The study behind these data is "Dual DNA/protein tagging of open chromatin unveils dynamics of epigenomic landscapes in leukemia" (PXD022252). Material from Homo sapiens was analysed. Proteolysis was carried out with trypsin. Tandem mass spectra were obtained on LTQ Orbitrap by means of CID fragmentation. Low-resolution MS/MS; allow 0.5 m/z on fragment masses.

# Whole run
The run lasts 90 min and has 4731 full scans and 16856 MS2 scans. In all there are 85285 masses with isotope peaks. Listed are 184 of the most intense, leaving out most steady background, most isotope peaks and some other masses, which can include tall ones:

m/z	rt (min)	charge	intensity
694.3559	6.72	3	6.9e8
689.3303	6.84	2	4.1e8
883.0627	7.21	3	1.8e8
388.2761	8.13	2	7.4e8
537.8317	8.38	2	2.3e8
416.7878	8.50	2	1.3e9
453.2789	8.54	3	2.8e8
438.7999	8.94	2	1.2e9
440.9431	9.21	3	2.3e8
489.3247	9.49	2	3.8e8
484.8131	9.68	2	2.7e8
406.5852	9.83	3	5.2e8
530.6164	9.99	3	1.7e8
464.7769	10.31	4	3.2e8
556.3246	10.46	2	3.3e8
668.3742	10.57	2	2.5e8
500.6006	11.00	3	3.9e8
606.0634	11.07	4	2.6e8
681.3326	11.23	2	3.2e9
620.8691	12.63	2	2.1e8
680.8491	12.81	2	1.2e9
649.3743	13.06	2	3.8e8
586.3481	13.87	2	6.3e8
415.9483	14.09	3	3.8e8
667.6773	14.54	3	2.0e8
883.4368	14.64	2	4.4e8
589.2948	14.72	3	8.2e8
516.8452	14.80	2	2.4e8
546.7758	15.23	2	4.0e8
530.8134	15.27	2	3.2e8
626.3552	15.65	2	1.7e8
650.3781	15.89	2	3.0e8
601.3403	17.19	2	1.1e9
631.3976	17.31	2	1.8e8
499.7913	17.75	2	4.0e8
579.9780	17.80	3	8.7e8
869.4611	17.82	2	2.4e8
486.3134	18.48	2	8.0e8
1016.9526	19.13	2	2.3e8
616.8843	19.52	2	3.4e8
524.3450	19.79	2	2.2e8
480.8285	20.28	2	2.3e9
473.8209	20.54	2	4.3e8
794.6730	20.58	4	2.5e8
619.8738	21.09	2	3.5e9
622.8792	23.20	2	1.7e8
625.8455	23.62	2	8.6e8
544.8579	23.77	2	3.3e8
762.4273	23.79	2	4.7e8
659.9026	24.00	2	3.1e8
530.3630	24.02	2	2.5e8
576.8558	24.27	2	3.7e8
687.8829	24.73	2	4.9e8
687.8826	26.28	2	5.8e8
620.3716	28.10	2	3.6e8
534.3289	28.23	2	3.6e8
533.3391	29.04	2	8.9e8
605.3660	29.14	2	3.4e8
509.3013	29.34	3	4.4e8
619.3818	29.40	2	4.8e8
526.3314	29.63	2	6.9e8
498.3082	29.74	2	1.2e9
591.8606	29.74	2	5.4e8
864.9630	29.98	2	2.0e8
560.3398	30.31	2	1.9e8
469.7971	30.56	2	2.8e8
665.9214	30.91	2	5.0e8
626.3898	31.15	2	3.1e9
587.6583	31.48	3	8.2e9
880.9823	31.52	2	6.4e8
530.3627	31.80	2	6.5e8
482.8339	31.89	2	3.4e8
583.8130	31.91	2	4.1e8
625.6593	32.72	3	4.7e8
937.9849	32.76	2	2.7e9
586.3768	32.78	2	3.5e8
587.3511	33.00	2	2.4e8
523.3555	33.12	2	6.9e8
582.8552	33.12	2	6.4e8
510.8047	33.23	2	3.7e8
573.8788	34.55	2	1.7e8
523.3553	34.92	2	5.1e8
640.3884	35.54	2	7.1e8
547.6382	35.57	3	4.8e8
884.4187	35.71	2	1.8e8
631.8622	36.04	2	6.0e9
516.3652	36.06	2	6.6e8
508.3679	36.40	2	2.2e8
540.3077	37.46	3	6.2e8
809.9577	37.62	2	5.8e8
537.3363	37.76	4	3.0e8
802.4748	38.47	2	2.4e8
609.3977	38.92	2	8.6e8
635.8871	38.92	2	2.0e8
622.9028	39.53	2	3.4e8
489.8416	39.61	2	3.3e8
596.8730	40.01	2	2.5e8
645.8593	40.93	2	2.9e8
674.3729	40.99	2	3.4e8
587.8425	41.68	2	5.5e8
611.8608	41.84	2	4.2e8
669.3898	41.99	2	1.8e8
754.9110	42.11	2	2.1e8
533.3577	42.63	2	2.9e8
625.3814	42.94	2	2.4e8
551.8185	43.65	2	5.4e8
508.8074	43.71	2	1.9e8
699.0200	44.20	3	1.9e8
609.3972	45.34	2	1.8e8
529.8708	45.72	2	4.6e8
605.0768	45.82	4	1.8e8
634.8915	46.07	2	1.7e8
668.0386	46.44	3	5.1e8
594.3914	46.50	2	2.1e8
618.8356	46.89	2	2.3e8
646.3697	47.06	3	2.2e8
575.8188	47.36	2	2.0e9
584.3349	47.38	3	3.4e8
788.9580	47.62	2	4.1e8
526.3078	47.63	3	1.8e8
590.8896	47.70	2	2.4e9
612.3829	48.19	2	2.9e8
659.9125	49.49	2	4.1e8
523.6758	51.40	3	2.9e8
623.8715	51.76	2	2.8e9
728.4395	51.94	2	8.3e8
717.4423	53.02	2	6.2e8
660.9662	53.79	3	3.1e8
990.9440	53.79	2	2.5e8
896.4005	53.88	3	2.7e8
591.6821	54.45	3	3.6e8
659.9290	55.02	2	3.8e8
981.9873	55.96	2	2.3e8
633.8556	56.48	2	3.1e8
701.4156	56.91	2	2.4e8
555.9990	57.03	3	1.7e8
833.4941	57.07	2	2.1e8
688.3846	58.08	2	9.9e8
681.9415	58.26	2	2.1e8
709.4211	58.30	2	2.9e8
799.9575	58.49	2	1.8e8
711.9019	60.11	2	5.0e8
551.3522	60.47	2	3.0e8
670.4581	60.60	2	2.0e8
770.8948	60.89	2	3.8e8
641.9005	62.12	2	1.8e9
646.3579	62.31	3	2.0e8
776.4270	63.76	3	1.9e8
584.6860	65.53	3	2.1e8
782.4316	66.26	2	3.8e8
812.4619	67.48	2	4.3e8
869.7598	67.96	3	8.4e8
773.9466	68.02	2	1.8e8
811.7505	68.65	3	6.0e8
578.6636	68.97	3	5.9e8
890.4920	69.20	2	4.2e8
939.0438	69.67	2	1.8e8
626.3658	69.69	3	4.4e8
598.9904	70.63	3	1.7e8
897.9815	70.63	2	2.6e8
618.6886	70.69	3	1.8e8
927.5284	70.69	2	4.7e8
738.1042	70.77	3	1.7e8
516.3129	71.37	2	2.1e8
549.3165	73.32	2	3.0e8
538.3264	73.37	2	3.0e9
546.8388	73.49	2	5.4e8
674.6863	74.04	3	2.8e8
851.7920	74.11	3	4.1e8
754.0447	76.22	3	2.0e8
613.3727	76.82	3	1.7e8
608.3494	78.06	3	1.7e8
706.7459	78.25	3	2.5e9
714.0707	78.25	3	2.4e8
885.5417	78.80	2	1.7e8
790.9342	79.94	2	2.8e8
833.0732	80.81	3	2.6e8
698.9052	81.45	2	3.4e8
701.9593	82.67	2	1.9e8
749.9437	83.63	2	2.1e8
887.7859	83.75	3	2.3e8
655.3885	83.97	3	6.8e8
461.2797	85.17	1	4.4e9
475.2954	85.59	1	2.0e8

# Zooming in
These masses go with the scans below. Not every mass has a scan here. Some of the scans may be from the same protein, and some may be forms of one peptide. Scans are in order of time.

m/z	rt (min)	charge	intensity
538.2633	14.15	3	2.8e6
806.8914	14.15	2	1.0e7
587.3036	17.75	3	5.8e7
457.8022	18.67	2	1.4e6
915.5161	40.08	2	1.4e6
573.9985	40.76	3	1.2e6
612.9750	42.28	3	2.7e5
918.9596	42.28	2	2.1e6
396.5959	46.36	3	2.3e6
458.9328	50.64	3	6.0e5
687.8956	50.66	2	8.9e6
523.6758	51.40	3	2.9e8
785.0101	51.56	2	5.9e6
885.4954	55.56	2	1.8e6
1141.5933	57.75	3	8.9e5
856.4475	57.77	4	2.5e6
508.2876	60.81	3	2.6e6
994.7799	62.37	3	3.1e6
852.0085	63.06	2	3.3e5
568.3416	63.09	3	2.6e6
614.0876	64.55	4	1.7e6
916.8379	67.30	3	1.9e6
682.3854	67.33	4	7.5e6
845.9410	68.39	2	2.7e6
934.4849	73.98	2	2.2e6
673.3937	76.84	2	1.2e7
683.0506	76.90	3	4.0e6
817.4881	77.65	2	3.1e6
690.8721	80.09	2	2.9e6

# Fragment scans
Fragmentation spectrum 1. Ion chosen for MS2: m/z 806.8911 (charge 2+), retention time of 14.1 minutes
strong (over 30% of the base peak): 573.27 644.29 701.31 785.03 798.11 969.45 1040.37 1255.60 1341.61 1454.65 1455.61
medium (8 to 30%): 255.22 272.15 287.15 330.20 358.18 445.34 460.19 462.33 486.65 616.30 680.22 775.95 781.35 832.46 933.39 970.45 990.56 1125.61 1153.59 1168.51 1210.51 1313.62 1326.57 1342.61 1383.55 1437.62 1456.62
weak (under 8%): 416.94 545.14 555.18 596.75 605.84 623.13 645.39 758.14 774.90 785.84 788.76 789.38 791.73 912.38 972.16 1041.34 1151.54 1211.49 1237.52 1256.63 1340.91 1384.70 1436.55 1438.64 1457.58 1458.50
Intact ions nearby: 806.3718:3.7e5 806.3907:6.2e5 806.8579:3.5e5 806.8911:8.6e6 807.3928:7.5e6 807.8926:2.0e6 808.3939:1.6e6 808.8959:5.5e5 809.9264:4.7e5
First choice: [TMT6plex]-GASQAGMTGYGMPR (0.99)
From: Transgelin-2 (TAGLN2, P37802) (or a close relative)
Interpreted peaks: 255.22 [y2-17]; 272.15 [y2]; 287.15 [b1]; 330.20 [a2]; 358.18 [b2]; 445.34 [b3]; 460.19 [y4]; 545.14 [a4]; 555.18 [b4-18]; 573.27 [b4]; 616.30 [a5]; 623.13 [y5]; 644.29 [b5]; 645.39 [b5 13C]; 680.22 [y6]; 701.31 [b6]; 781.35 [y7]; 798.11 [p-18^2+]; 832.46 [b7]; 912.38 [y8]; 933.39 [b8]; 969.45 [y9]; 970.45 [y9 13C]; 990.56 [b9]; 1040.37 [y10]; 1041.34 [y10 13C]; 1125.61 [a10]; 1151.54 [y11-17]; 1153.59 [b10]; 1168.51 [y11]; 1210.51 [b11]; 1211.49 [b11 13C]; 1237.52 [y12-18]; 1255.60 [y12]; 1256.63 [y12 13C]; 1313.62 [a12]; 1326.57 [y13]; 1341.61 [b12]; 1342.61 [b12 13C]

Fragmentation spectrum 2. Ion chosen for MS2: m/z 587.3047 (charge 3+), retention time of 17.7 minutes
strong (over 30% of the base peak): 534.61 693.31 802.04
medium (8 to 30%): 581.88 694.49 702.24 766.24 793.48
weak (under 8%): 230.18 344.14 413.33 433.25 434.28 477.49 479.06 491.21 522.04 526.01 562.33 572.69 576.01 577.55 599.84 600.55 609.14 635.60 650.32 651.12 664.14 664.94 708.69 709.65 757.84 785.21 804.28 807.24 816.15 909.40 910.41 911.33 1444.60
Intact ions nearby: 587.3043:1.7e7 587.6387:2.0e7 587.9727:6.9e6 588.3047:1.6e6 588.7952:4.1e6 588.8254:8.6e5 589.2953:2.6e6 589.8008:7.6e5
First choice: [TMT6plex]-NFSDNQLQEGK[TMT6plex] with a sodium ion in place of a proton (+21.982 Da); the site is not settled (0.90)
From: Transgelin-2 (TAGLN2, P37802)
Interpreted peaks: 344.14 [b1]; 433.25 [y2]; 434.28 [y2 13C]; 491.21 [b2]; 534.61 [y7^2+]; 635.60 [y9^2+]; 664.14 [b9^2+]; 693.31 [b4]; 694.49 [b4 13C]; 708.69 [y10^2+]

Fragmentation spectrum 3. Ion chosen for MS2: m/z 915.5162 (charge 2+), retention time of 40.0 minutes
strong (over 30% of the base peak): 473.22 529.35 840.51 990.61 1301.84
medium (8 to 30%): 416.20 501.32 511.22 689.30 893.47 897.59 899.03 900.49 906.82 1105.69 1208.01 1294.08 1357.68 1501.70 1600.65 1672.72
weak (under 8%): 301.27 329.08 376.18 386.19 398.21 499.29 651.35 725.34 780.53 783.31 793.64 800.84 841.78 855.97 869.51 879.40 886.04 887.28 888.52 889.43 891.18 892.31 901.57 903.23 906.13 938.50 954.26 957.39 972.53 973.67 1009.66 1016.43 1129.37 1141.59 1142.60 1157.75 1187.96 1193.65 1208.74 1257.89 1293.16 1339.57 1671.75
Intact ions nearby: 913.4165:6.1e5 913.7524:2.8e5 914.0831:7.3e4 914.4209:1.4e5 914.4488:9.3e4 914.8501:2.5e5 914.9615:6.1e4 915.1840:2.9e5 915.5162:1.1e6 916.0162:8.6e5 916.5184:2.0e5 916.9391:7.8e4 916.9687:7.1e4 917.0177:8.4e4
First choice: [TMT6plex]-VSIPVDATESEPK[TMT6plex] (0.99)
From: Cotranscriptional regulator ARB2A (ARB2A, Q8WUF8)
Interpreted peaks: 301.27 [a1]; 329.08 [b1]; 376.18 [y1]; 398.21 [b2-18]; 416.20 [b2]; 473.22 [y2]; 501.32 [a3]; 511.22 [b3-18]; 529.35 [b3]; 651.35 [y10^2+]; 689.30 [y4]; 725.34 [b5]; 840.51 [b6]; 893.47 [b7-18]; 906.82 [p-18^2+]; 972.53 [y7-18]; 973.67 [y7-18 13C]; 990.61 [y7]; 1105.69 [y8]; 1141.59 [b9]; 1142.60 [b9 13C]; 1301.84 [y10]; 1339.57 [b11-18]; 1357.68 [b11]; 1501.70 [y12]

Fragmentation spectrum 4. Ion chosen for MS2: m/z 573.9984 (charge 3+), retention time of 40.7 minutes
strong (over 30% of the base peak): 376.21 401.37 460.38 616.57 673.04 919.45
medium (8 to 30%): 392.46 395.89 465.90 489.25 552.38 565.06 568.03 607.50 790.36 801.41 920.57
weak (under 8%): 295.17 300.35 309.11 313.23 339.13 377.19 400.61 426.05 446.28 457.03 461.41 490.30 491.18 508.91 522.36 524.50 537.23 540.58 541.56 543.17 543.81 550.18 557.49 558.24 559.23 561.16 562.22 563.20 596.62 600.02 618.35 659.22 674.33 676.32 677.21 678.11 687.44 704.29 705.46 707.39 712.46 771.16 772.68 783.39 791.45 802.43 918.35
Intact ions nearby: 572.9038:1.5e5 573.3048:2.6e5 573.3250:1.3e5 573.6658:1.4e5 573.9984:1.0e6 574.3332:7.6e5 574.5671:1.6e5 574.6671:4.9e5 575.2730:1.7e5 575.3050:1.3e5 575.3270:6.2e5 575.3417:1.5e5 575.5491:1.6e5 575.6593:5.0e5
First choice: [TMT6plex]-HYFIEPSQLK[TMT6plex] (0.99)
From: Membrane-bound glycerophospholipid O-acyltransferase 2 (MBOAT2, Q6ZWT7)
Interpreted peaks: 376.21 [y1]; 377.19 [y1 13C]; 395.89 [b4^2+]; 401.37 [y5^2+]; 460.38 [b5^2+]; 465.90 [y6^2+]; 489.25 [y2]; 490.30 [y2 13C]; 522.36 [y7^2+]; 552.38 [b7^2+]; 568.03 [p-18^3+]; 607.50 [b8-18^2+]; 616.57 [b8^2+]; 673.04 [b9^2+]; 704.29 [y4]; 790.36 [b4]; 791.45 [b4 13C]; 801.41 [y5]; 802.43 [y5 13C]; 919.45 [b5]; 920.57 [b5 13C]

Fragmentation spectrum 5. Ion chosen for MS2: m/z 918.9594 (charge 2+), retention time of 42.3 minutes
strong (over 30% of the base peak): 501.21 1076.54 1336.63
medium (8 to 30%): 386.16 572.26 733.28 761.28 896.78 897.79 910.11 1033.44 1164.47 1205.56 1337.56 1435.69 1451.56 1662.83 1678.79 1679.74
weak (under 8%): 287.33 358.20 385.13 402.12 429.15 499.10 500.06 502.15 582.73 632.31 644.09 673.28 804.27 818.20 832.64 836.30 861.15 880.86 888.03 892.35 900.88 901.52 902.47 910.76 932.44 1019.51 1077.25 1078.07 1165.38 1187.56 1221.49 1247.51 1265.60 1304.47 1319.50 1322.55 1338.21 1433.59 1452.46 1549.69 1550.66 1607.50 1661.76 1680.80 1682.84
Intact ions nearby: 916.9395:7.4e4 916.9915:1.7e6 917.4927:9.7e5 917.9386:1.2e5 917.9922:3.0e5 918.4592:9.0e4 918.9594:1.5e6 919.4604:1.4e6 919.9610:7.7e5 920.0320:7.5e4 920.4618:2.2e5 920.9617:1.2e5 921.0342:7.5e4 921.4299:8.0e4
First choice: [TMT6plex]-GVDMEGSQMTGINLR (0.99)
From: BTB/POZ domain-containing protein KCTD9 (KCTD9, Q7L273)
Interpreted peaks: 358.20 [a2]; 385.13 [y3-17]; 386.16 [b2]; 402.12 [y3]; 501.21 [b3]; 502.15 [b3 13C]; 572.26 [y5]; 632.31 [b4]; 673.28 [y6]; 733.28 [a5]; 761.28 [b5]; 804.27 [y7]; 910.11 [p-18^2+]; 932.44 [y8]; 1019.51 [y9]; 1033.44 [b8]; 1076.54 [y10]; 1164.47 [b9]; 1165.38 [b9 13C]; 1187.56 [y11-18]; 1205.56 [y11]; 1247.51 [b10-18]; 1265.60 [b10]; 1304.47 [b11-18]; 1319.50 [y12-17]; 1322.55 [b11]; 1336.63 [y12]; 1337.56 [y12 13C]; 1433.59 [y13-18]; 1435.69 [b12]; 1451.56 [y13]; 1452.46 [y13 13C]; 1549.69 [b13]; 1550.66 [y14]; 1662.83 [b14]

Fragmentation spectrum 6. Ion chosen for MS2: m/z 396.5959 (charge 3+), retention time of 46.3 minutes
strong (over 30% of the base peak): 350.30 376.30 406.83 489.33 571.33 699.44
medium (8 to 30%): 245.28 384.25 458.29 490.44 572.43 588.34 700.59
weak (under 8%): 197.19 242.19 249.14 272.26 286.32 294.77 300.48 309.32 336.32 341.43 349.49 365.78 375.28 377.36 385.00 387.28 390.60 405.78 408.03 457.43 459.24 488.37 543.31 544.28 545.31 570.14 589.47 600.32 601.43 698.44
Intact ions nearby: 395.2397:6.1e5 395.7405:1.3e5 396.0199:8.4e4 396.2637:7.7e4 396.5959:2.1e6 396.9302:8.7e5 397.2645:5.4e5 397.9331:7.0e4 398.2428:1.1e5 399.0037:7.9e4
First choice: [TMT6plex]-DLLGALK[TMT6plex] (0.40) / [TMT6plex]-DILGALK[TMT6plex] (0.40) / [TMT6plex]-LLDGALK[TMT6plex] (0.05)
From: Protein fem-1 homolog C (FEM1C, Q96JP0) (or a close relative)
Interpreted peaks (top candidate): 245.28 [y2^2+]; 309.32 [y4^2+]; 350.30 [b5^2+]; 365.78 [y5^2+]; 376.30 [y1]; 377.36 [y1 13C]; 390.60 [p-18^3+]; 406.83 [b6^2+]; 458.29 [b2]; 459.24 [b2 13C]; 489.33 [y2]; 490.44 [y2 13C]; 571.33 [b3]; 572.43 [b3 13C]; 699.44 [b5]; 700.59 [b5 13C]

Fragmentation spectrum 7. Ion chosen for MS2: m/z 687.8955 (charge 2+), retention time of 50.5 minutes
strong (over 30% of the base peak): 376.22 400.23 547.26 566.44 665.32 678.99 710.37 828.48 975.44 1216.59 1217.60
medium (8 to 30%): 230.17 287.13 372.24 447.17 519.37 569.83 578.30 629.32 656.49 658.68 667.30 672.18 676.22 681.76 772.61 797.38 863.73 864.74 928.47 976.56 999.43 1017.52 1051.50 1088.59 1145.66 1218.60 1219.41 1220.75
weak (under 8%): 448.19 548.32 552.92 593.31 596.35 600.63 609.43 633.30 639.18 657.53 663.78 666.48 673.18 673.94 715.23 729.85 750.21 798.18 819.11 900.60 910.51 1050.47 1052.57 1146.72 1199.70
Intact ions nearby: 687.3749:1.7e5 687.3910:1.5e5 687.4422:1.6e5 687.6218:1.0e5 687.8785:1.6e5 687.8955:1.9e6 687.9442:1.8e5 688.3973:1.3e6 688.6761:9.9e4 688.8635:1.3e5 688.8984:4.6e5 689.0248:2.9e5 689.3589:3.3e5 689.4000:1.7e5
First choice: [TMT6plex]-GLFYSMAK[TMT6plex] (0.99)
From: Multidrug resistance-associated protein 1 (ABCC1, P33527)
Interpreted peaks: 287.13 [b1]; 372.24 [a2]; 376.22 [y1]; 400.23 [b2]; 447.17 [y2]; 448.19 [y2 13C]; 519.37 [a3]; 547.26 [b3]; 548.32 [b3 13C]; 578.30 [y3]; 665.32 [y4]; 666.48 [y4 13C]; 678.99 [p-18^2+]; 710.37 [b4]; 797.38 [b5]; 828.48 [y5]; 910.51 [b6-18]; 928.47 [b6]; 975.44 [y6]; 976.56 [y6 13C]; 999.43 [b7]; 1088.59 [y7]

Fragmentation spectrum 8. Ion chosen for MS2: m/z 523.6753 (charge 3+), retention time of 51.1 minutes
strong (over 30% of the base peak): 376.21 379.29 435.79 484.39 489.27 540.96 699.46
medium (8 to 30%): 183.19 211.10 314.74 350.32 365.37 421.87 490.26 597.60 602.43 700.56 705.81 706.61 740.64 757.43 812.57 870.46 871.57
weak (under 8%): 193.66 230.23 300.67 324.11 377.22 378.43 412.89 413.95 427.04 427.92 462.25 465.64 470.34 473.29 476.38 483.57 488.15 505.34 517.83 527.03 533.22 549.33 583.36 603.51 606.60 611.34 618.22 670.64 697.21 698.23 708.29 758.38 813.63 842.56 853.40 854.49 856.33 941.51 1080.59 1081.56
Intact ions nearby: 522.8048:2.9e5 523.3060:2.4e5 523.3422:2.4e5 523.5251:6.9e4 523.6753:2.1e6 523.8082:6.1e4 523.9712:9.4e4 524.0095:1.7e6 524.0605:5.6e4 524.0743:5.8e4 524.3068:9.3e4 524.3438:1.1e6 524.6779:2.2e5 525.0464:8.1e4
First choice: [TMT6plex]-RLEEIPLIK[TMT6plex] (0.99)
From: Eukaryotic translation initiation factor 3 subunit A (EIF3A, Q14152)
Interpreted peaks: 314.74 [b3^2+]; 350.32 [y4^2+]; 376.21 [y1]; 377.22 [y1 13C]; 379.29 [b4^2+]; 435.79 [b5^2+]; 462.25 [y6-18^2+]; 484.39 [b6^2+]; 489.27 [y2]; 490.26 [y2 13C]; 540.96 [b7^2+]; 583.36 [y8-18^2+]; 597.60 [b8^2+]; 602.43 [y3]; 603.51 [y3 13C]; 699.46 [y4]; 700.56 [y4 13C]; 757.43 [b4]; 758.38 [b4 13C]; 812.57 [y5]; 813.63 [y5 13C]; 870.46 [b5]; 871.57 [b5 13C]; 1080.59 [b7]; 1081.56 [b7 13C]

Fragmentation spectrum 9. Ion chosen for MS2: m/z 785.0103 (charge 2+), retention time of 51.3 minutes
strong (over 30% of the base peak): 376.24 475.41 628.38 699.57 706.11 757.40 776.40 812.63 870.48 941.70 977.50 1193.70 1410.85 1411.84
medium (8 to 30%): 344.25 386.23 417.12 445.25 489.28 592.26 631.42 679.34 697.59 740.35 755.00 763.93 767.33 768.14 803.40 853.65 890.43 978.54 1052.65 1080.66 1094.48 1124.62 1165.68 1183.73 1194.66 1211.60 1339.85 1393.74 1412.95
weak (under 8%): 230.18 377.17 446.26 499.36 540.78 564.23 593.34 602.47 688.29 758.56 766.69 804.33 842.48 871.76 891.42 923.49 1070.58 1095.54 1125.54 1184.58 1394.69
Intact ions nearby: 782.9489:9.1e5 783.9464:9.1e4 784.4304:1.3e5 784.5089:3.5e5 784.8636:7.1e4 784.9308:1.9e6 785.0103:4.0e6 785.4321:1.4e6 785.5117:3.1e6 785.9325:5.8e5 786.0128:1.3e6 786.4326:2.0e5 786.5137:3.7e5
Same neutral mass as scan 8, at another charge and at about the same time. The peaks in common include scan 8's b5, b7, b7^2+, y1, y2, y3, y4 and y5.
First choice: [TMT6plex]-RLEEIPLIK[TMT6plex] (0.99)
From: Eukaryotic translation initiation factor 3 subunit A (EIF3A, Q14152)
Interpreted peaks: 376.24 [y1]; 377.17 [y1 13C]; 386.23 [b1]; 489.28 [y2]; 499.36 [b2]; 540.78 [b7^2+]; 592.26 [y8^2+]; 602.47 [y3]; 628.38 [b3]; 699.57 [y4]; 740.35 [b4-17]; 757.40 [b4]; 758.56 [b4 13C]; 776.40 [p-18^2+]; 812.63 [y5]; 842.48 [a5]; 870.48 [b5]; 923.49 [y6-18]; 941.70 [y6]; 1052.65 [y7-18 or a7]; 1070.58 [y7]; 1080.66 [b7]; 1165.68 [y8-18]; 1183.73 [y8]; 1184.58 [y8 13C]; 1193.70 [b8]; 1194.66 [b8 13C]

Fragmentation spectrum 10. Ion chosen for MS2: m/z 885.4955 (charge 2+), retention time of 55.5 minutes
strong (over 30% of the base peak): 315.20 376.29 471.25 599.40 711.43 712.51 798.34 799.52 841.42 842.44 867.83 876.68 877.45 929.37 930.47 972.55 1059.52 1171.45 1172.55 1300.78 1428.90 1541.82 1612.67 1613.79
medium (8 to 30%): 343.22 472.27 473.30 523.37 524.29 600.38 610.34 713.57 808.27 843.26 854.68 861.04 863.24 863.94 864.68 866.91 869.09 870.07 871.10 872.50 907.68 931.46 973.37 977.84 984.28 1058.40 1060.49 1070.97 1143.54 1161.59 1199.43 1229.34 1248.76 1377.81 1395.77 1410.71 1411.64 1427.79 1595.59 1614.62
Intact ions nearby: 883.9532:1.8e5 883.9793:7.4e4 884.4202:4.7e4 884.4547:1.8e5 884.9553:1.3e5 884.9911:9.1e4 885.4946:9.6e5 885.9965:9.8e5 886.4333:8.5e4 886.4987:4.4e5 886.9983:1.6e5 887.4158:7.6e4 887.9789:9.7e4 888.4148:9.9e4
First choice: [TMT6plex]-IQQIEMSTSFK[TMT6plex] (0.99)
From: Membrane-bound glycerophospholipid O-acyltransferase 2 (MBOAT2, Q6ZWT7)
Interpreted peaks: 315.20 [a1]; 343.22 [b1]; 376.29 [y1]; 471.25 [b2]; 472.27 [b2 13C]; 523.37 [y2]; 599.40 [b3]; 600.38 [b3 13C]; 610.34 [y3]; 711.43 [y4]; 712.51 [b4]; 713.57 [b4 13C]; 798.34 [y5]; 841.42 [b5]; 876.68 [p-18^2+]; 877.45 [p-17^2+]; 929.37 [y6]; 972.55 [b6]; 973.37 [b6 13C]; 1058.40 [y7]; 1059.52 [b7]; 1060.49 [b7 13C]; 1143.54 [b8-17]; 1171.45 [y8]; 1410.71 [y10-17]; 1427.79 [y10]

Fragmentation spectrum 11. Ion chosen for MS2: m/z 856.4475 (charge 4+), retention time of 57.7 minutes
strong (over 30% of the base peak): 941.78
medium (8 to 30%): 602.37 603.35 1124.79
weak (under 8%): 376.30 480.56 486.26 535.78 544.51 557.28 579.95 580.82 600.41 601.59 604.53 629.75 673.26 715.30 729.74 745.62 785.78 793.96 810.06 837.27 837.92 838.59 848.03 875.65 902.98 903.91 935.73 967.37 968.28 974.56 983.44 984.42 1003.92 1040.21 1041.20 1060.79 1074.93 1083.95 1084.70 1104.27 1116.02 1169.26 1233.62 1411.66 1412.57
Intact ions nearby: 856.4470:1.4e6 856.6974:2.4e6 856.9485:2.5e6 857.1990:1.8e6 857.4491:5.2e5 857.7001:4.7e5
First choice: [TMT6plex]-QLEDPNGSFSNAEMSELSVAQK[TMT6plex]PEK[TMT6plex] (0.99)
From: Zinc finger CCCH domain-containing protein 14 (ZC3H14, Q6PJT7)
Interpreted peaks: 480.56 [y4^2+]; 544.51 [y5^2+]; 579.95 [y6^2+]; 600.41 [b3]; 602.37 [y3]; 603.35 [y3 13C]; 629.75 [y7^2+]; 673.26 [y8^2+]; 715.30 [b4]; 729.74 [y9^2+]; 745.62 [b12^2+]; 902.98 [y12^2+]; 941.78 [y22^3+]; 1040.21 [b17^2+]

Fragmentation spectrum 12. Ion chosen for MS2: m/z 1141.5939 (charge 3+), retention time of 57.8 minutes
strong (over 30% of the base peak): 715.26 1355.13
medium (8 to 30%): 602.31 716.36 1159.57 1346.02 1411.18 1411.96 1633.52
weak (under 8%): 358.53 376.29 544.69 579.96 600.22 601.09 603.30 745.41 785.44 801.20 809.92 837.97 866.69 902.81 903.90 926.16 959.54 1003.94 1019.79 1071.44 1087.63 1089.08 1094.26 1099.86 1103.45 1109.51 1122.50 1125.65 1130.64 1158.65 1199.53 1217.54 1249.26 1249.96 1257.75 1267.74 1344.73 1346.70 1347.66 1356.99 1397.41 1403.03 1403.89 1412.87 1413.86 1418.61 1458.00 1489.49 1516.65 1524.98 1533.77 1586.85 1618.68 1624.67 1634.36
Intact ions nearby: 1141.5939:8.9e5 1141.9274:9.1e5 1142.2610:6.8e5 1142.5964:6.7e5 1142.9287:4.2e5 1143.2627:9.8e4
The same neutral mass as scan 11, at another charge and at about the same time. Shared peaks include that scan's b3, b4, b12^2+ and y3.
First choice: [TMT6plex]-QLEDPNGSFSNAEMSELSVAQK[TMT6plex]PEK[TMT6plex] (0.99)
From: Zinc finger CCCH domain-containing protein 14 (ZC3H14, Q6PJT7)
Interpreted peaks: 376.29 [y1]; 600.22 [b3]; 601.09 [b3 13C]; 602.31 [y3]; 603.30 [y3 13C]; 715.26 [b4]; 716.36 [b4 13C]; 745.41 [b12^2+]; 809.92 [b13^2+]; 959.54 [y4]; 1087.63 [y5]; 1103.45 [y16^2+]; 1158.65 [y6]; 1159.57 [b20-18^2+]; 1199.53 [b9-18]; 1217.54 [b9]; 1249.26 [y19^2+]; 1257.75 [y7]; 1344.73 [y8]; 1346.02 [y21-18^2+ or y21-17^2+]; 1355.13 [y21^2+]; 1411.18 [b22^2+]; 1411.96 [y22^2+]; 1418.61 [b11]; 1586.85 [y10]; 1618.68 [b13]

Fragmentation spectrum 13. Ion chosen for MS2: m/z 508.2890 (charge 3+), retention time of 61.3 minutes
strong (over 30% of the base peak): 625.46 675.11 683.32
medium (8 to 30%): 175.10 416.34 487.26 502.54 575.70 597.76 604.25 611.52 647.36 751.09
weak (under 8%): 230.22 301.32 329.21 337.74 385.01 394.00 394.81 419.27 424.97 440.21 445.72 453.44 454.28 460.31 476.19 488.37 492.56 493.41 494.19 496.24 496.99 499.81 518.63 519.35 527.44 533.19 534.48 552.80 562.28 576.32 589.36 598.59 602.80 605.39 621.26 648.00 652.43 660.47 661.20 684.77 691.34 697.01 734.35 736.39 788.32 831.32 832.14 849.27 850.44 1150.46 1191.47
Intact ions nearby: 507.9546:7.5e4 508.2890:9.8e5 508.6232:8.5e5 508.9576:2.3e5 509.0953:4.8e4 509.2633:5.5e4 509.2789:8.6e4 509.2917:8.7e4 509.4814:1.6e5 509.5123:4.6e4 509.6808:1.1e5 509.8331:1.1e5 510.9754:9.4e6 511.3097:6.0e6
First choice: [TMT6plex]-VFGAAPLENVVR, carrying a sodium ion in place of a proton (+21.982 Da) at an undetermined site (0.90)
From: Nuclear respiratory factor 1 (NRF1, Q16656)
Interpreted peaks: 175.10 [y1]; 329.21 [b1]; 424.97 [y7^2+]; 487.26 [y4]; 488.37 [y4 13C]; 502.54 [p-18^3+]; 518.63 [b8^2+]; 533.19 [b3]; 575.70 [b9^2+]; 597.76 [y11^2+]; 604.25 [b4]; 605.39 [b4 13C]; 621.26 [y5-17]; 625.46 [b10^2+]; 647.36 [a5]; 675.11 [b11^2+ or b5]; 734.35 [y6-17]; 751.09 [y6]; 831.32 [y7-17]; 832.14 [y7-17 13C]; 1150.46 [b9]

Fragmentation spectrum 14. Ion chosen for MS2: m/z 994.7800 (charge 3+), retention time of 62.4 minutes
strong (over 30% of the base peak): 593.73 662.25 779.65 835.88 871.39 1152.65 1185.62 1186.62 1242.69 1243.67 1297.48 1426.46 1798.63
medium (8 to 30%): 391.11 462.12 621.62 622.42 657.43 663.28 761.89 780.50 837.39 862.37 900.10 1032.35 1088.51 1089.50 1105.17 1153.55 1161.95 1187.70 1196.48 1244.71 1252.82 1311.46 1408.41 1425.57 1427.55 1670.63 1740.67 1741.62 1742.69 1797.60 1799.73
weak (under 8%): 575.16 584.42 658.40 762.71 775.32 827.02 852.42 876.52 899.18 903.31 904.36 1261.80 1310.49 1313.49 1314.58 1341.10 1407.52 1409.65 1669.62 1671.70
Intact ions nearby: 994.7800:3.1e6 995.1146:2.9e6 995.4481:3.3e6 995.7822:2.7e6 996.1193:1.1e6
First choice: [TMT6plex]-GDAEDGEEYDDPFAGPPDTISLASER (0.99)
From: Src kinase-associated phosphoprotein 2 (SKAP2, O75563)
Interpreted peaks: 391.11 [y3]; 462.12 [y4]; 657.43 [y13^2+]; 662.25 [y6]; 663.28 [y6 13C]; 761.89 [b12^2+]; 775.32 [y7]; 779.65 [y15^2+]; 837.39 [y16^2+]; 876.52 [y8]; 903.31 [b7]; 1032.35 [b8]; 1088.51 [y10]; 1105.17 [y20^2+]; 1185.62 [y11]; 1186.62 [y11 13C]; 1242.69 [y12]; 1310.49 [b10]; 1407.52 [b11-18]; 1425.57 [b11]; 1669.62 [b13]; 1740.67 [b14]; 1797.60 [b15]

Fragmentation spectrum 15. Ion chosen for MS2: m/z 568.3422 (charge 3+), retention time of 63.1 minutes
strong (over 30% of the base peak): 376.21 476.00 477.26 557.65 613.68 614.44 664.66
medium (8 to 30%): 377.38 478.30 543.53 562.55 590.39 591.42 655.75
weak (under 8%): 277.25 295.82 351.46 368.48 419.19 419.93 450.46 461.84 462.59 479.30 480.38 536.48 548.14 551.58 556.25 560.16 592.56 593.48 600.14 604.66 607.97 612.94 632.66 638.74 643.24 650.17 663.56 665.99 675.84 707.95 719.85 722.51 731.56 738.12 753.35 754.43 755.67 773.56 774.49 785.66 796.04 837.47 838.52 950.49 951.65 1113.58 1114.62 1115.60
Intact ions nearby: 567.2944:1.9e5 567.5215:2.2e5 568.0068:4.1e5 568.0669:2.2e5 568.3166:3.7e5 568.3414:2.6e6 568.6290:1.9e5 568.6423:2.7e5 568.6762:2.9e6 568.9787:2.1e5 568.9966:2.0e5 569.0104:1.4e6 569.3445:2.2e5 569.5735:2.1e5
First choice: [TMT6plex]-HLLDELYITK[TMT6plex] (0.99)
From: Phospholipase DDHD1 (DDHD1, Q8NEL9)
Interpreted peaks: 295.82 [y3^2+]; 376.21 [y1]; 377.38 [y1 13C]; 419.19 [b5^2+]; 476.00 [b6^2+]; 477.26 [y2]; 478.30 [y2 13C]; 556.25 [y7^2+]; 557.65 [b7^2+]; 562.55 [p-18^3+]; 590.39 [y3]; 591.42 [y3 13C]; 613.68 [b8^2+]; 655.75 [b9-18^2+ or b9-17^2+]; 664.66 [b9^2+]; 753.35 [y4]; 754.43 [y4 13C]; 950.49 [b6]; 1113.58 [b7]; 1114.62 [b7 13C]

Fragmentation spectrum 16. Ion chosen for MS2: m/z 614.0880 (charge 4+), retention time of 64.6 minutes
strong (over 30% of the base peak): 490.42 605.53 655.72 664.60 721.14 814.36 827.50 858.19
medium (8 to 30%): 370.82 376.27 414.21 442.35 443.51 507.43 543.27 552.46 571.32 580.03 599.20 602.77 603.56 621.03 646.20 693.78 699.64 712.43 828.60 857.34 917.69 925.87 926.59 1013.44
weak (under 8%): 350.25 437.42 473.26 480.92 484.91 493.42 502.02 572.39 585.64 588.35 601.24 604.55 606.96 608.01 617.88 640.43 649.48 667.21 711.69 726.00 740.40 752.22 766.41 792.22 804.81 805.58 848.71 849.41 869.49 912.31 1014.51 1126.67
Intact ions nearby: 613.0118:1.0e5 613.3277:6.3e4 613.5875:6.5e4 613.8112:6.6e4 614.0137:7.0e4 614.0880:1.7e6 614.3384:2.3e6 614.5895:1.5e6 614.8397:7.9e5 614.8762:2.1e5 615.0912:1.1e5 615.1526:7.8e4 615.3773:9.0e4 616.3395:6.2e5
First choice: [TMT6plex]-VLEQQWISHTFDHINK[TMT6plex] (0.99)
From: E3 ubiquitin-protein ligase UBR3 (UBR3, Q6ZT12)
Interpreted peaks: 370.82 [y4^2+]; 376.27 [y1]; 442.35 [b2]; 473.26 [y2-17]; 490.42 [y2]; 507.43 [b6^2+]; 543.27 [y11^3+ or a3]; 552.46 [y7^2+]; 571.32 [b3]; 572.39 [b3 13C]; 621.03 [y8^2+]; 664.60 [y9^2+]; 699.64 [b4]; 721.14 [y10^2+]; 740.40 [y4]; 814.36 [y11^2+]; 827.50 [b5]; 828.60 [b5 13C]; 857.34 [b12^2+]; 925.87 [b13^2+]; 1013.44 [b6]; 1014.51 [b6 13C]; 1126.67 [b7]

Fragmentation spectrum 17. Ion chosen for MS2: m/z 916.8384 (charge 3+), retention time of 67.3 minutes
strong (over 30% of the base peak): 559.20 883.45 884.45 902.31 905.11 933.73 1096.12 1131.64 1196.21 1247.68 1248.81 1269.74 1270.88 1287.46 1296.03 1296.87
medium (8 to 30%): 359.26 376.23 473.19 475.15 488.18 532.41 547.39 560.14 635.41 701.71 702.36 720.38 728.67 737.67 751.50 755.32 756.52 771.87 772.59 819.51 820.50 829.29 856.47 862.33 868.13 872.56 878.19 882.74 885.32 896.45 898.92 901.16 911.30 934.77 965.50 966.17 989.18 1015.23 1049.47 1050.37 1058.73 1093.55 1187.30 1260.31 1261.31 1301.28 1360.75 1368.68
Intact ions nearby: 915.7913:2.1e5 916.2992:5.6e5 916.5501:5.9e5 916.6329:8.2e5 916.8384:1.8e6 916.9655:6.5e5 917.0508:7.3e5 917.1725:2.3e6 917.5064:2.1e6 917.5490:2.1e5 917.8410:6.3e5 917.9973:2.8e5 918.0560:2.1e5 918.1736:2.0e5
First choice: [TMT6plex]-EEAPVQPILSSVPTTEVSTGVK[TMT6plex] with a sodium ion in place of a proton (+21.982 Da) (unlocalised) (0.90)
From: Histone-lysine N-methyltransferase NSD3 (NSD3, Q9BZ95)
Interpreted peaks: 359.26 [b1]; 376.23 [y1]; 488.18 [b2]; 532.41 [y3]; 559.20 [b3]; 560.14 [b3 13C]; 635.41 [y10^2+]; 702.36 [y5-18]; 720.38 [y5]; 728.67 [y12^2+]; 755.32 [b5]; 756.52 [b5 13C]; 771.87 [y13^2+]; 819.51 [y6]; 883.45 [b6]; 884.45 [b6 13C]; 933.73 [y16^2+]; 965.50 [b16^2+]; 1015.23 [b17^2+]; 1049.47 [b18-18^2+]; 1058.73 [b18^2+]; 1093.55 [b8]; 1187.30 [b21^2+ or y21-17^2+]; 1269.74 [y10]; 1270.88 [y10 13C]; 1368.68 [y11]

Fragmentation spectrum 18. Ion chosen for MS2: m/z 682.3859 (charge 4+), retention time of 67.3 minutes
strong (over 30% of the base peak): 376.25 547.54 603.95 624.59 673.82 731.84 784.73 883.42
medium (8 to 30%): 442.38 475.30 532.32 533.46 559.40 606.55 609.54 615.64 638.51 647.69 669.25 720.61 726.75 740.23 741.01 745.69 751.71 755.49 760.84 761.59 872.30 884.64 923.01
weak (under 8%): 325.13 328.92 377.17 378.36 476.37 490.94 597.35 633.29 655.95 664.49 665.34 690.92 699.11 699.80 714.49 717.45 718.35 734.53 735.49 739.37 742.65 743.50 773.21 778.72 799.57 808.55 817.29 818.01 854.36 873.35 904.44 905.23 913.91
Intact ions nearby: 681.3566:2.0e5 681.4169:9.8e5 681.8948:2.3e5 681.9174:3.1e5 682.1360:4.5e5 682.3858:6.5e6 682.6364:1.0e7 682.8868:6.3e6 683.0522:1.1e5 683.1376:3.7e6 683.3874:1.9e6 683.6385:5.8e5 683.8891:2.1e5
Against scan 17, this peptide measures about 21.98 Da lighter. Shared peaks include scan 17's b3, b5, b6, y1 and y3. Moved by the same mass, divided by the ion's charge: scan 17's y10^2+ to 624.59, y12^2+ to 717.45, y13^2+ to 760.84, y16^2+ to 923.01.
First choice: [TMT6plex]-EEAPVQPILSSVPTTEVSTGVK[TMT6plex] (0.99)
From: Histone-lysine N-methyltransferase NSD3 (NSD3, Q9BZ95)
Interpreted peaks: 376.25 [y1]; 377.17 [y1 13C]; 442.38 [b6^2+]; 475.30 [y2]; 476.37 [y2 13C]; 532.32 [y3]; 559.40 [b3]; 603.95 [b9^2+]; 624.59 [y10^2+]; 633.29 [y4]; 673.82 [y11^2+]; 690.92 [b11^2+]; 717.45 [y12^2+]; 740.23 [b12^2+]; 755.49 [b5]; 760.84 [y13^2+]; 883.42 [b6]; 923.01 [y16^2+]

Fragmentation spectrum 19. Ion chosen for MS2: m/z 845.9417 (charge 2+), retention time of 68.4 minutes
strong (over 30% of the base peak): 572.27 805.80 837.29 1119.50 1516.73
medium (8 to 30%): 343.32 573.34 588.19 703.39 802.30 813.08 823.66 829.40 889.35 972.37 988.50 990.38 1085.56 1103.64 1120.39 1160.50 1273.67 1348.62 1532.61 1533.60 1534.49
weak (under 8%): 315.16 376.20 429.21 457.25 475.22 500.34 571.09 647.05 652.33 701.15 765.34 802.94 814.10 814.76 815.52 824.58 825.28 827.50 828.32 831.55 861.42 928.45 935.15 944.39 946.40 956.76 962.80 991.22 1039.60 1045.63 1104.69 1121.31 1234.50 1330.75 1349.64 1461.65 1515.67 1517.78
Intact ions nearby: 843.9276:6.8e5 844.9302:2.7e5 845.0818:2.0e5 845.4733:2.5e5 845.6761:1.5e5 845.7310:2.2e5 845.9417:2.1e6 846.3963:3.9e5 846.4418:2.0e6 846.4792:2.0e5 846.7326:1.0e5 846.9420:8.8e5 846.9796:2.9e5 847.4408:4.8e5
First choice: [TMT6plex]-LNDMWTIGLQDR (0.99)
From: Leucine-zipper-like transcriptional regulator 1 (LZTR1, Q8N653)
Interpreted peaks: 315.16 [a1]; 343.32 [b1]; 429.21 [a2]; 457.25 [b2]; 572.27 [b3]; 573.34 [b3 13C]; 588.19 [y5]; 703.39 [b4]; 802.30 [y7]; 837.29 [p-18^2+]; 861.42 [a5]; 889.35 [b5]; 972.37 [b6-18]; 988.50 [y8]; 990.38 [b6]; 991.22 [b6 13C]; 1085.56 [b7-18]; 1103.64 [b7]; 1104.69 [b7 13C]; 1119.50 [y9]; 1120.39 [y9 13C]; 1160.50 [b8]; 1234.50 [y10]; 1273.67 [b9]; 1348.62 [y11]; 1349.64 [y11 13C]; 1516.73 [b11]; 1517.78 [b11 13C]

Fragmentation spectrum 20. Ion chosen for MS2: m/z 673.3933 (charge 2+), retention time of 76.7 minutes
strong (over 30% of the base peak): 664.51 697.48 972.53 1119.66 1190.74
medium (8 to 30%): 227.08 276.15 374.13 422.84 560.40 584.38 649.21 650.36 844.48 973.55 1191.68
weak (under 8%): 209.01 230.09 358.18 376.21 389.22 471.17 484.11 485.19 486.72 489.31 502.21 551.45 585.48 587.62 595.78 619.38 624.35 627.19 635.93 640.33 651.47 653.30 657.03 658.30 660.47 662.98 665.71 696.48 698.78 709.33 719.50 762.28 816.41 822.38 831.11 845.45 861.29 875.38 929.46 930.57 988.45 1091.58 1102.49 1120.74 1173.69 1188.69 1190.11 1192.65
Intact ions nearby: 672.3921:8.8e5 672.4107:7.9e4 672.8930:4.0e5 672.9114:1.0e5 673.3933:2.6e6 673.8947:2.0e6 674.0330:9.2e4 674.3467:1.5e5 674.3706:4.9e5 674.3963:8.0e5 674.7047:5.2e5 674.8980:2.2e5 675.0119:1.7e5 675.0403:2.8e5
First choice: [TMT6plex]-QLLLFQFAH (0.99)
From: U3 small nucleolar RNA-associated protein 4 homolog (UTP4, Q969X6)
Interpreted peaks: 209.01 [y2-18]; 227.08 [y2]; 358.18 [b1]; 374.13 [y3]; 471.17 [b2]; 485.19 [y4-17]; 502.21 [y4]; 584.38 [b3]; 585.48 [b3 13C]; 649.21 [y5]; 664.51 [p-18^2+]; 697.48 [b4]; 762.28 [y6]; 844.48 [b5]; 845.45 [b5 13C]; 875.38 [y7]; 972.53 [b6]; 973.55 [b6 13C]; 988.45 [y8]; 1091.58 [a7]; 1119.66 [b7]; 1120.74 [b7 13C]; 1173.69 [b8-17]; 1190.74 [b8]; 1191.68 [b8 13C]

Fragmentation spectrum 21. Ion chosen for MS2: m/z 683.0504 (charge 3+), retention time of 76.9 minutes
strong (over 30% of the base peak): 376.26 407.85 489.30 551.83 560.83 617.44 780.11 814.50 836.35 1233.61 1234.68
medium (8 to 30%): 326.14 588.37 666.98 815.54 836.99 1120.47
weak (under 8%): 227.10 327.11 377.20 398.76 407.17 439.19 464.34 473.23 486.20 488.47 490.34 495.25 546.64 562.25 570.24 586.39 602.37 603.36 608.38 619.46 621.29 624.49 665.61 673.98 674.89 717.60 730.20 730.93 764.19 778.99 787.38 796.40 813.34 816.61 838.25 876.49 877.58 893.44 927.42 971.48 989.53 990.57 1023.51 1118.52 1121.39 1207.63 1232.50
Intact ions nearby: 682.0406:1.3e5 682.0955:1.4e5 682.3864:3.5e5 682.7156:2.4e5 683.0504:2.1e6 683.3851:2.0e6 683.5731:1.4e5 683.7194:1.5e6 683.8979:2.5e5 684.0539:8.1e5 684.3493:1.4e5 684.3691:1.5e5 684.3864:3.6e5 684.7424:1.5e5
First choice: [TMT6plex]-ELDTVDSMIPEVIK[TMT6plex] (0.99)
From: Multidrug resistance-associated protein 1 (ABCC1, P33527)
Interpreted peaks: 376.26 [y1]; 377.20 [y1 13C]; 407.85 [y5^2+]; 464.34 [y6^2+]; 486.20 [b7-18^2+]; 489.30 [y2]; 490.34 [y2 13C]; 495.25 [b7^2+]; 551.83 [b8-18^2+]; 560.83 [b8^2+]; 588.37 [y3]; 608.38 [b9-18^2+]; 617.44 [b9^2+]; 780.11 [b12^2+]; 787.38 [b5]; 796.40 [y5-18]; 814.50 [y5]; 815.54 [y5 13C]; 836.35 [b13^2+]; 971.48 [b7-18]; 989.53 [b7]; 990.57 [b7 13C]; 1120.47 [b8]; 1121.39 [b8 13C]; 1233.61 [b9]; 1234.68 [b9 13C]

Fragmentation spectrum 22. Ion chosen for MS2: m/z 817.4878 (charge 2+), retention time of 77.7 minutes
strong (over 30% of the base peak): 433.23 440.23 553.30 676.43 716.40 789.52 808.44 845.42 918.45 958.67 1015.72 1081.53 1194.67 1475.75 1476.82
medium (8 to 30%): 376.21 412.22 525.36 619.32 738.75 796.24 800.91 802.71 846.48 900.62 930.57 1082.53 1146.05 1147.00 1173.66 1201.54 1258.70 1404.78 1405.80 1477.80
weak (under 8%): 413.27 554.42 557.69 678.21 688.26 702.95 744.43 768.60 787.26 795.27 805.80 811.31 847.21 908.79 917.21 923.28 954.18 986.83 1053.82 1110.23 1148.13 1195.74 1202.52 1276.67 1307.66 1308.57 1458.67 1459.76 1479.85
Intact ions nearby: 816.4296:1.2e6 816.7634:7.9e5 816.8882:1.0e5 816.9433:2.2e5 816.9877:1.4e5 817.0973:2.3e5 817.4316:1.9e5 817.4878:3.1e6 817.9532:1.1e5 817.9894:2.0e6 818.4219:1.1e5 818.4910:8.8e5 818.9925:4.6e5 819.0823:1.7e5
First choice: [TMT6plex]-PLLYEIGWGK[TMT6plex] (0.99)
From: Peptide-N(4)-(N-acetyl-beta-glucosaminyl)asparagine amidase (NGLY1, Q96IV0)
Interpreted peaks: 376.21 [y1]; 412.22 [a2]; 433.23 [y2]; 440.23 [b2]; 525.36 [a3]; 553.30 [b3]; 554.42 [b3 13C]; 619.32 [y3]; 676.43 [y4]; 716.40 [b4]; 789.52 [y5]; 808.44 [p-18^2+]; 845.42 [b5]; 846.48 [b5 13C]; 918.45 [y6]; 930.57 [a6]; 958.67 [b6]; 1081.53 [y7]; 1082.53 [y7 13C]; 1173.66 [a8]; 1194.67 [y8]; 1195.74 [y8 13C]; 1201.54 [b8]; 1202.52 [b8 13C]; 1258.70 [b9]; 1307.66 [y9]; 1308.57 [y9 13C]

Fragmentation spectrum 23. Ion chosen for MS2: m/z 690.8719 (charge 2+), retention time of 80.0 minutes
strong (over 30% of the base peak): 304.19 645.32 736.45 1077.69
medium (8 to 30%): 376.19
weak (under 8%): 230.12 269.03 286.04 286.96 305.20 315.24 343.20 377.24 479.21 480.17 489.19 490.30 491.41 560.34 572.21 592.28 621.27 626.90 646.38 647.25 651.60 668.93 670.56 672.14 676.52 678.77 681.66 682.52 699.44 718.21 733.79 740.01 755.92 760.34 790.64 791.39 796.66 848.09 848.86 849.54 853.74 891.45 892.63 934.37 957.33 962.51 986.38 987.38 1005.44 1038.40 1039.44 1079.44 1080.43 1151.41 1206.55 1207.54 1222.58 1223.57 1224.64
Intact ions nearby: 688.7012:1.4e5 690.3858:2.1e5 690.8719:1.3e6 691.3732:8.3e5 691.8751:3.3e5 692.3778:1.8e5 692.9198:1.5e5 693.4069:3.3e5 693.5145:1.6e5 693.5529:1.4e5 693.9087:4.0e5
First choice: [TMT6plex]-LFMDLLDER (0.99)
From: U3 small nucleolar RNA-associated protein 4 homolog (UTP4, Q969X6)
Interpreted peaks: 286.96 [y2-17]; 304.19 [y2]; 343.20 [b1]; 490.30 [b2]; 491.41 [b2 13C]; 621.27 [b3]; 645.32 [y5]; 646.38 [y5 13C]; 736.45 [b4]; 849.54 [b5]; 891.45 [y7]; 892.63 [y7 13C]; 962.51 [b6]; 1038.40 [y8]; 1039.44 [y8 13C]; 1077.69 [b7]; 1206.55 [b8]; 1207.54 [b8 13C]

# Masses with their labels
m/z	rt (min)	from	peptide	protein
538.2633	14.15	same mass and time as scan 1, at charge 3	[TMT6plex]-GASQAGMTGYGMPR	TAGLN2 (or a close relative)
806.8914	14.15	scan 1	[TMT6plex]-GASQAGMTGYGMPR	TAGLN2 (or a close relative)
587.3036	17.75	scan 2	[TMT6plex]-NFSDNQLQEGK[TMT6plex] plus a sodium ion in place of a proton (+21.982 Da), site not determined	TAGLN2
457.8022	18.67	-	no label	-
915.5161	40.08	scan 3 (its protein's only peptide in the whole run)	[TMT6plex]-VSIPVDATESEPK[TMT6plex]	ARB2A (rests on one peptide)
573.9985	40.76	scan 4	[TMT6plex]-HYFIEPSQLK[TMT6plex]	MBOAT2
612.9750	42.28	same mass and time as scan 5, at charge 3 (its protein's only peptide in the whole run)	[TMT6plex]-GVDMEGSQMTGINLR	KCTD9 (rests on one peptide)
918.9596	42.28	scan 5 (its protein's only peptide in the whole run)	[TMT6plex]-GVDMEGSQMTGINLR	KCTD9 (rests on one peptide)
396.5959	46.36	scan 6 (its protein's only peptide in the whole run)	[TMT6plex]-DLLGALK[TMT6plex] (I or L uncertain)	FEM1C (or a close relative) (rests on one peptide)
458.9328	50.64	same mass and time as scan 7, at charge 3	[TMT6plex]-GLFYSMAK[TMT6plex]	ABCC1
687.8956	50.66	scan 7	[TMT6plex]-GLFYSMAK[TMT6plex]	ABCC1
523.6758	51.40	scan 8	[TMT6plex]-RLEEIPLIK[TMT6plex]	EIF3A
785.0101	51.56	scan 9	[TMT6plex]-RLEEIPLIK[TMT6plex]	EIF3A
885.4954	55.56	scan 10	[TMT6plex]-IQQIEMSTSFK[TMT6plex]	MBOAT2
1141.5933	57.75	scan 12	[TMT6plex]-QLEDPNGSFSNAEMSELSVAQK[TMT6plex]PEK[TMT6plex]	ZC3H14
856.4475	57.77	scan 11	[TMT6plex]-QLEDPNGSFSNAEMSELSVAQK[TMT6plex]PEK[TMT6plex]	ZC3H14
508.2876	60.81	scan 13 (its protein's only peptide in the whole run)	[TMT6plex]-VFGAAPLENVVR + a sodium ion in place of a proton (+21.982 Da) (site open)	NRF1 (rests on one peptide)
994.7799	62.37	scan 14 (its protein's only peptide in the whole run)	[TMT6plex]-GDAEDGEEYDDPFAGPPDTISLASER	SKAP2 (rests on one peptide)
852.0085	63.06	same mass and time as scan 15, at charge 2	[TMT6plex]-HLLDELYITK[TMT6plex]	DDHD1
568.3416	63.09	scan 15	[TMT6plex]-HLLDELYITK[TMT6plex]	DDHD1
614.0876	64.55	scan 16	[TMT6plex]-VLEQQWISHTFDHINK[TMT6plex]	UBR3
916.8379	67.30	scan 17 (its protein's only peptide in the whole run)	[TMT6plex]-EEAPVQPILSSVPTTEVSTGVK[TMT6plex], carrying a sodium ion in place of a proton (+21.982 Da) at an undetermined site	NSD3 (rests on one peptide)
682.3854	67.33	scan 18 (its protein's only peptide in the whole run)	[TMT6plex]-EEAPVQPILSSVPTTEVSTGVK[TMT6plex]	NSD3 (rests on one peptide)
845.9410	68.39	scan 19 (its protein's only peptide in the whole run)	[TMT6plex]-LNDMWTIGLQDR	LZTR1 (rests on one peptide)
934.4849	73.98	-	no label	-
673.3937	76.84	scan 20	[TMT6plex]-QLLLFQFAH	UTP4
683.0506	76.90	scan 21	[TMT6plex]-ELDTVDSMIPEVIK[TMT6plex]	ABCC1
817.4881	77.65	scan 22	[TMT6plex]-PLLYEIGWGK[TMT6plex]	NGLY1
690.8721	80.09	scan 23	[TMT6plex]-LFMDLLDER	UTP4

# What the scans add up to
- Scans 1 and 2: 2 peptides of Transgelin-2 (TAGLN2, P37802). These scans cover residues 161-171 and 183-196 of its 199 residues. 1 of the peptides could also come from a close relative.
- Scans 4 and 10: 2 peptides of Membrane-bound glycerophospholipid O-acyltransferase 2 (MBOAT2, Q6ZWT7). These scans cover residues 325-335 and 402-411 of its 520 residues.
- Scans 7 and 21: 2 peptides of Multidrug resistance-associated protein 1 (ABCC1, P33527). These scans cover residues 1079-1092 and 1519-1526 of its 1531 residues.
- Scans 20 and 23: 2 peptides of U3 small nucleolar RNA-associated protein 4 homolog (UTP4, Q969X6). These scans cover residues 345-353 and 651-659 of its 686 residues.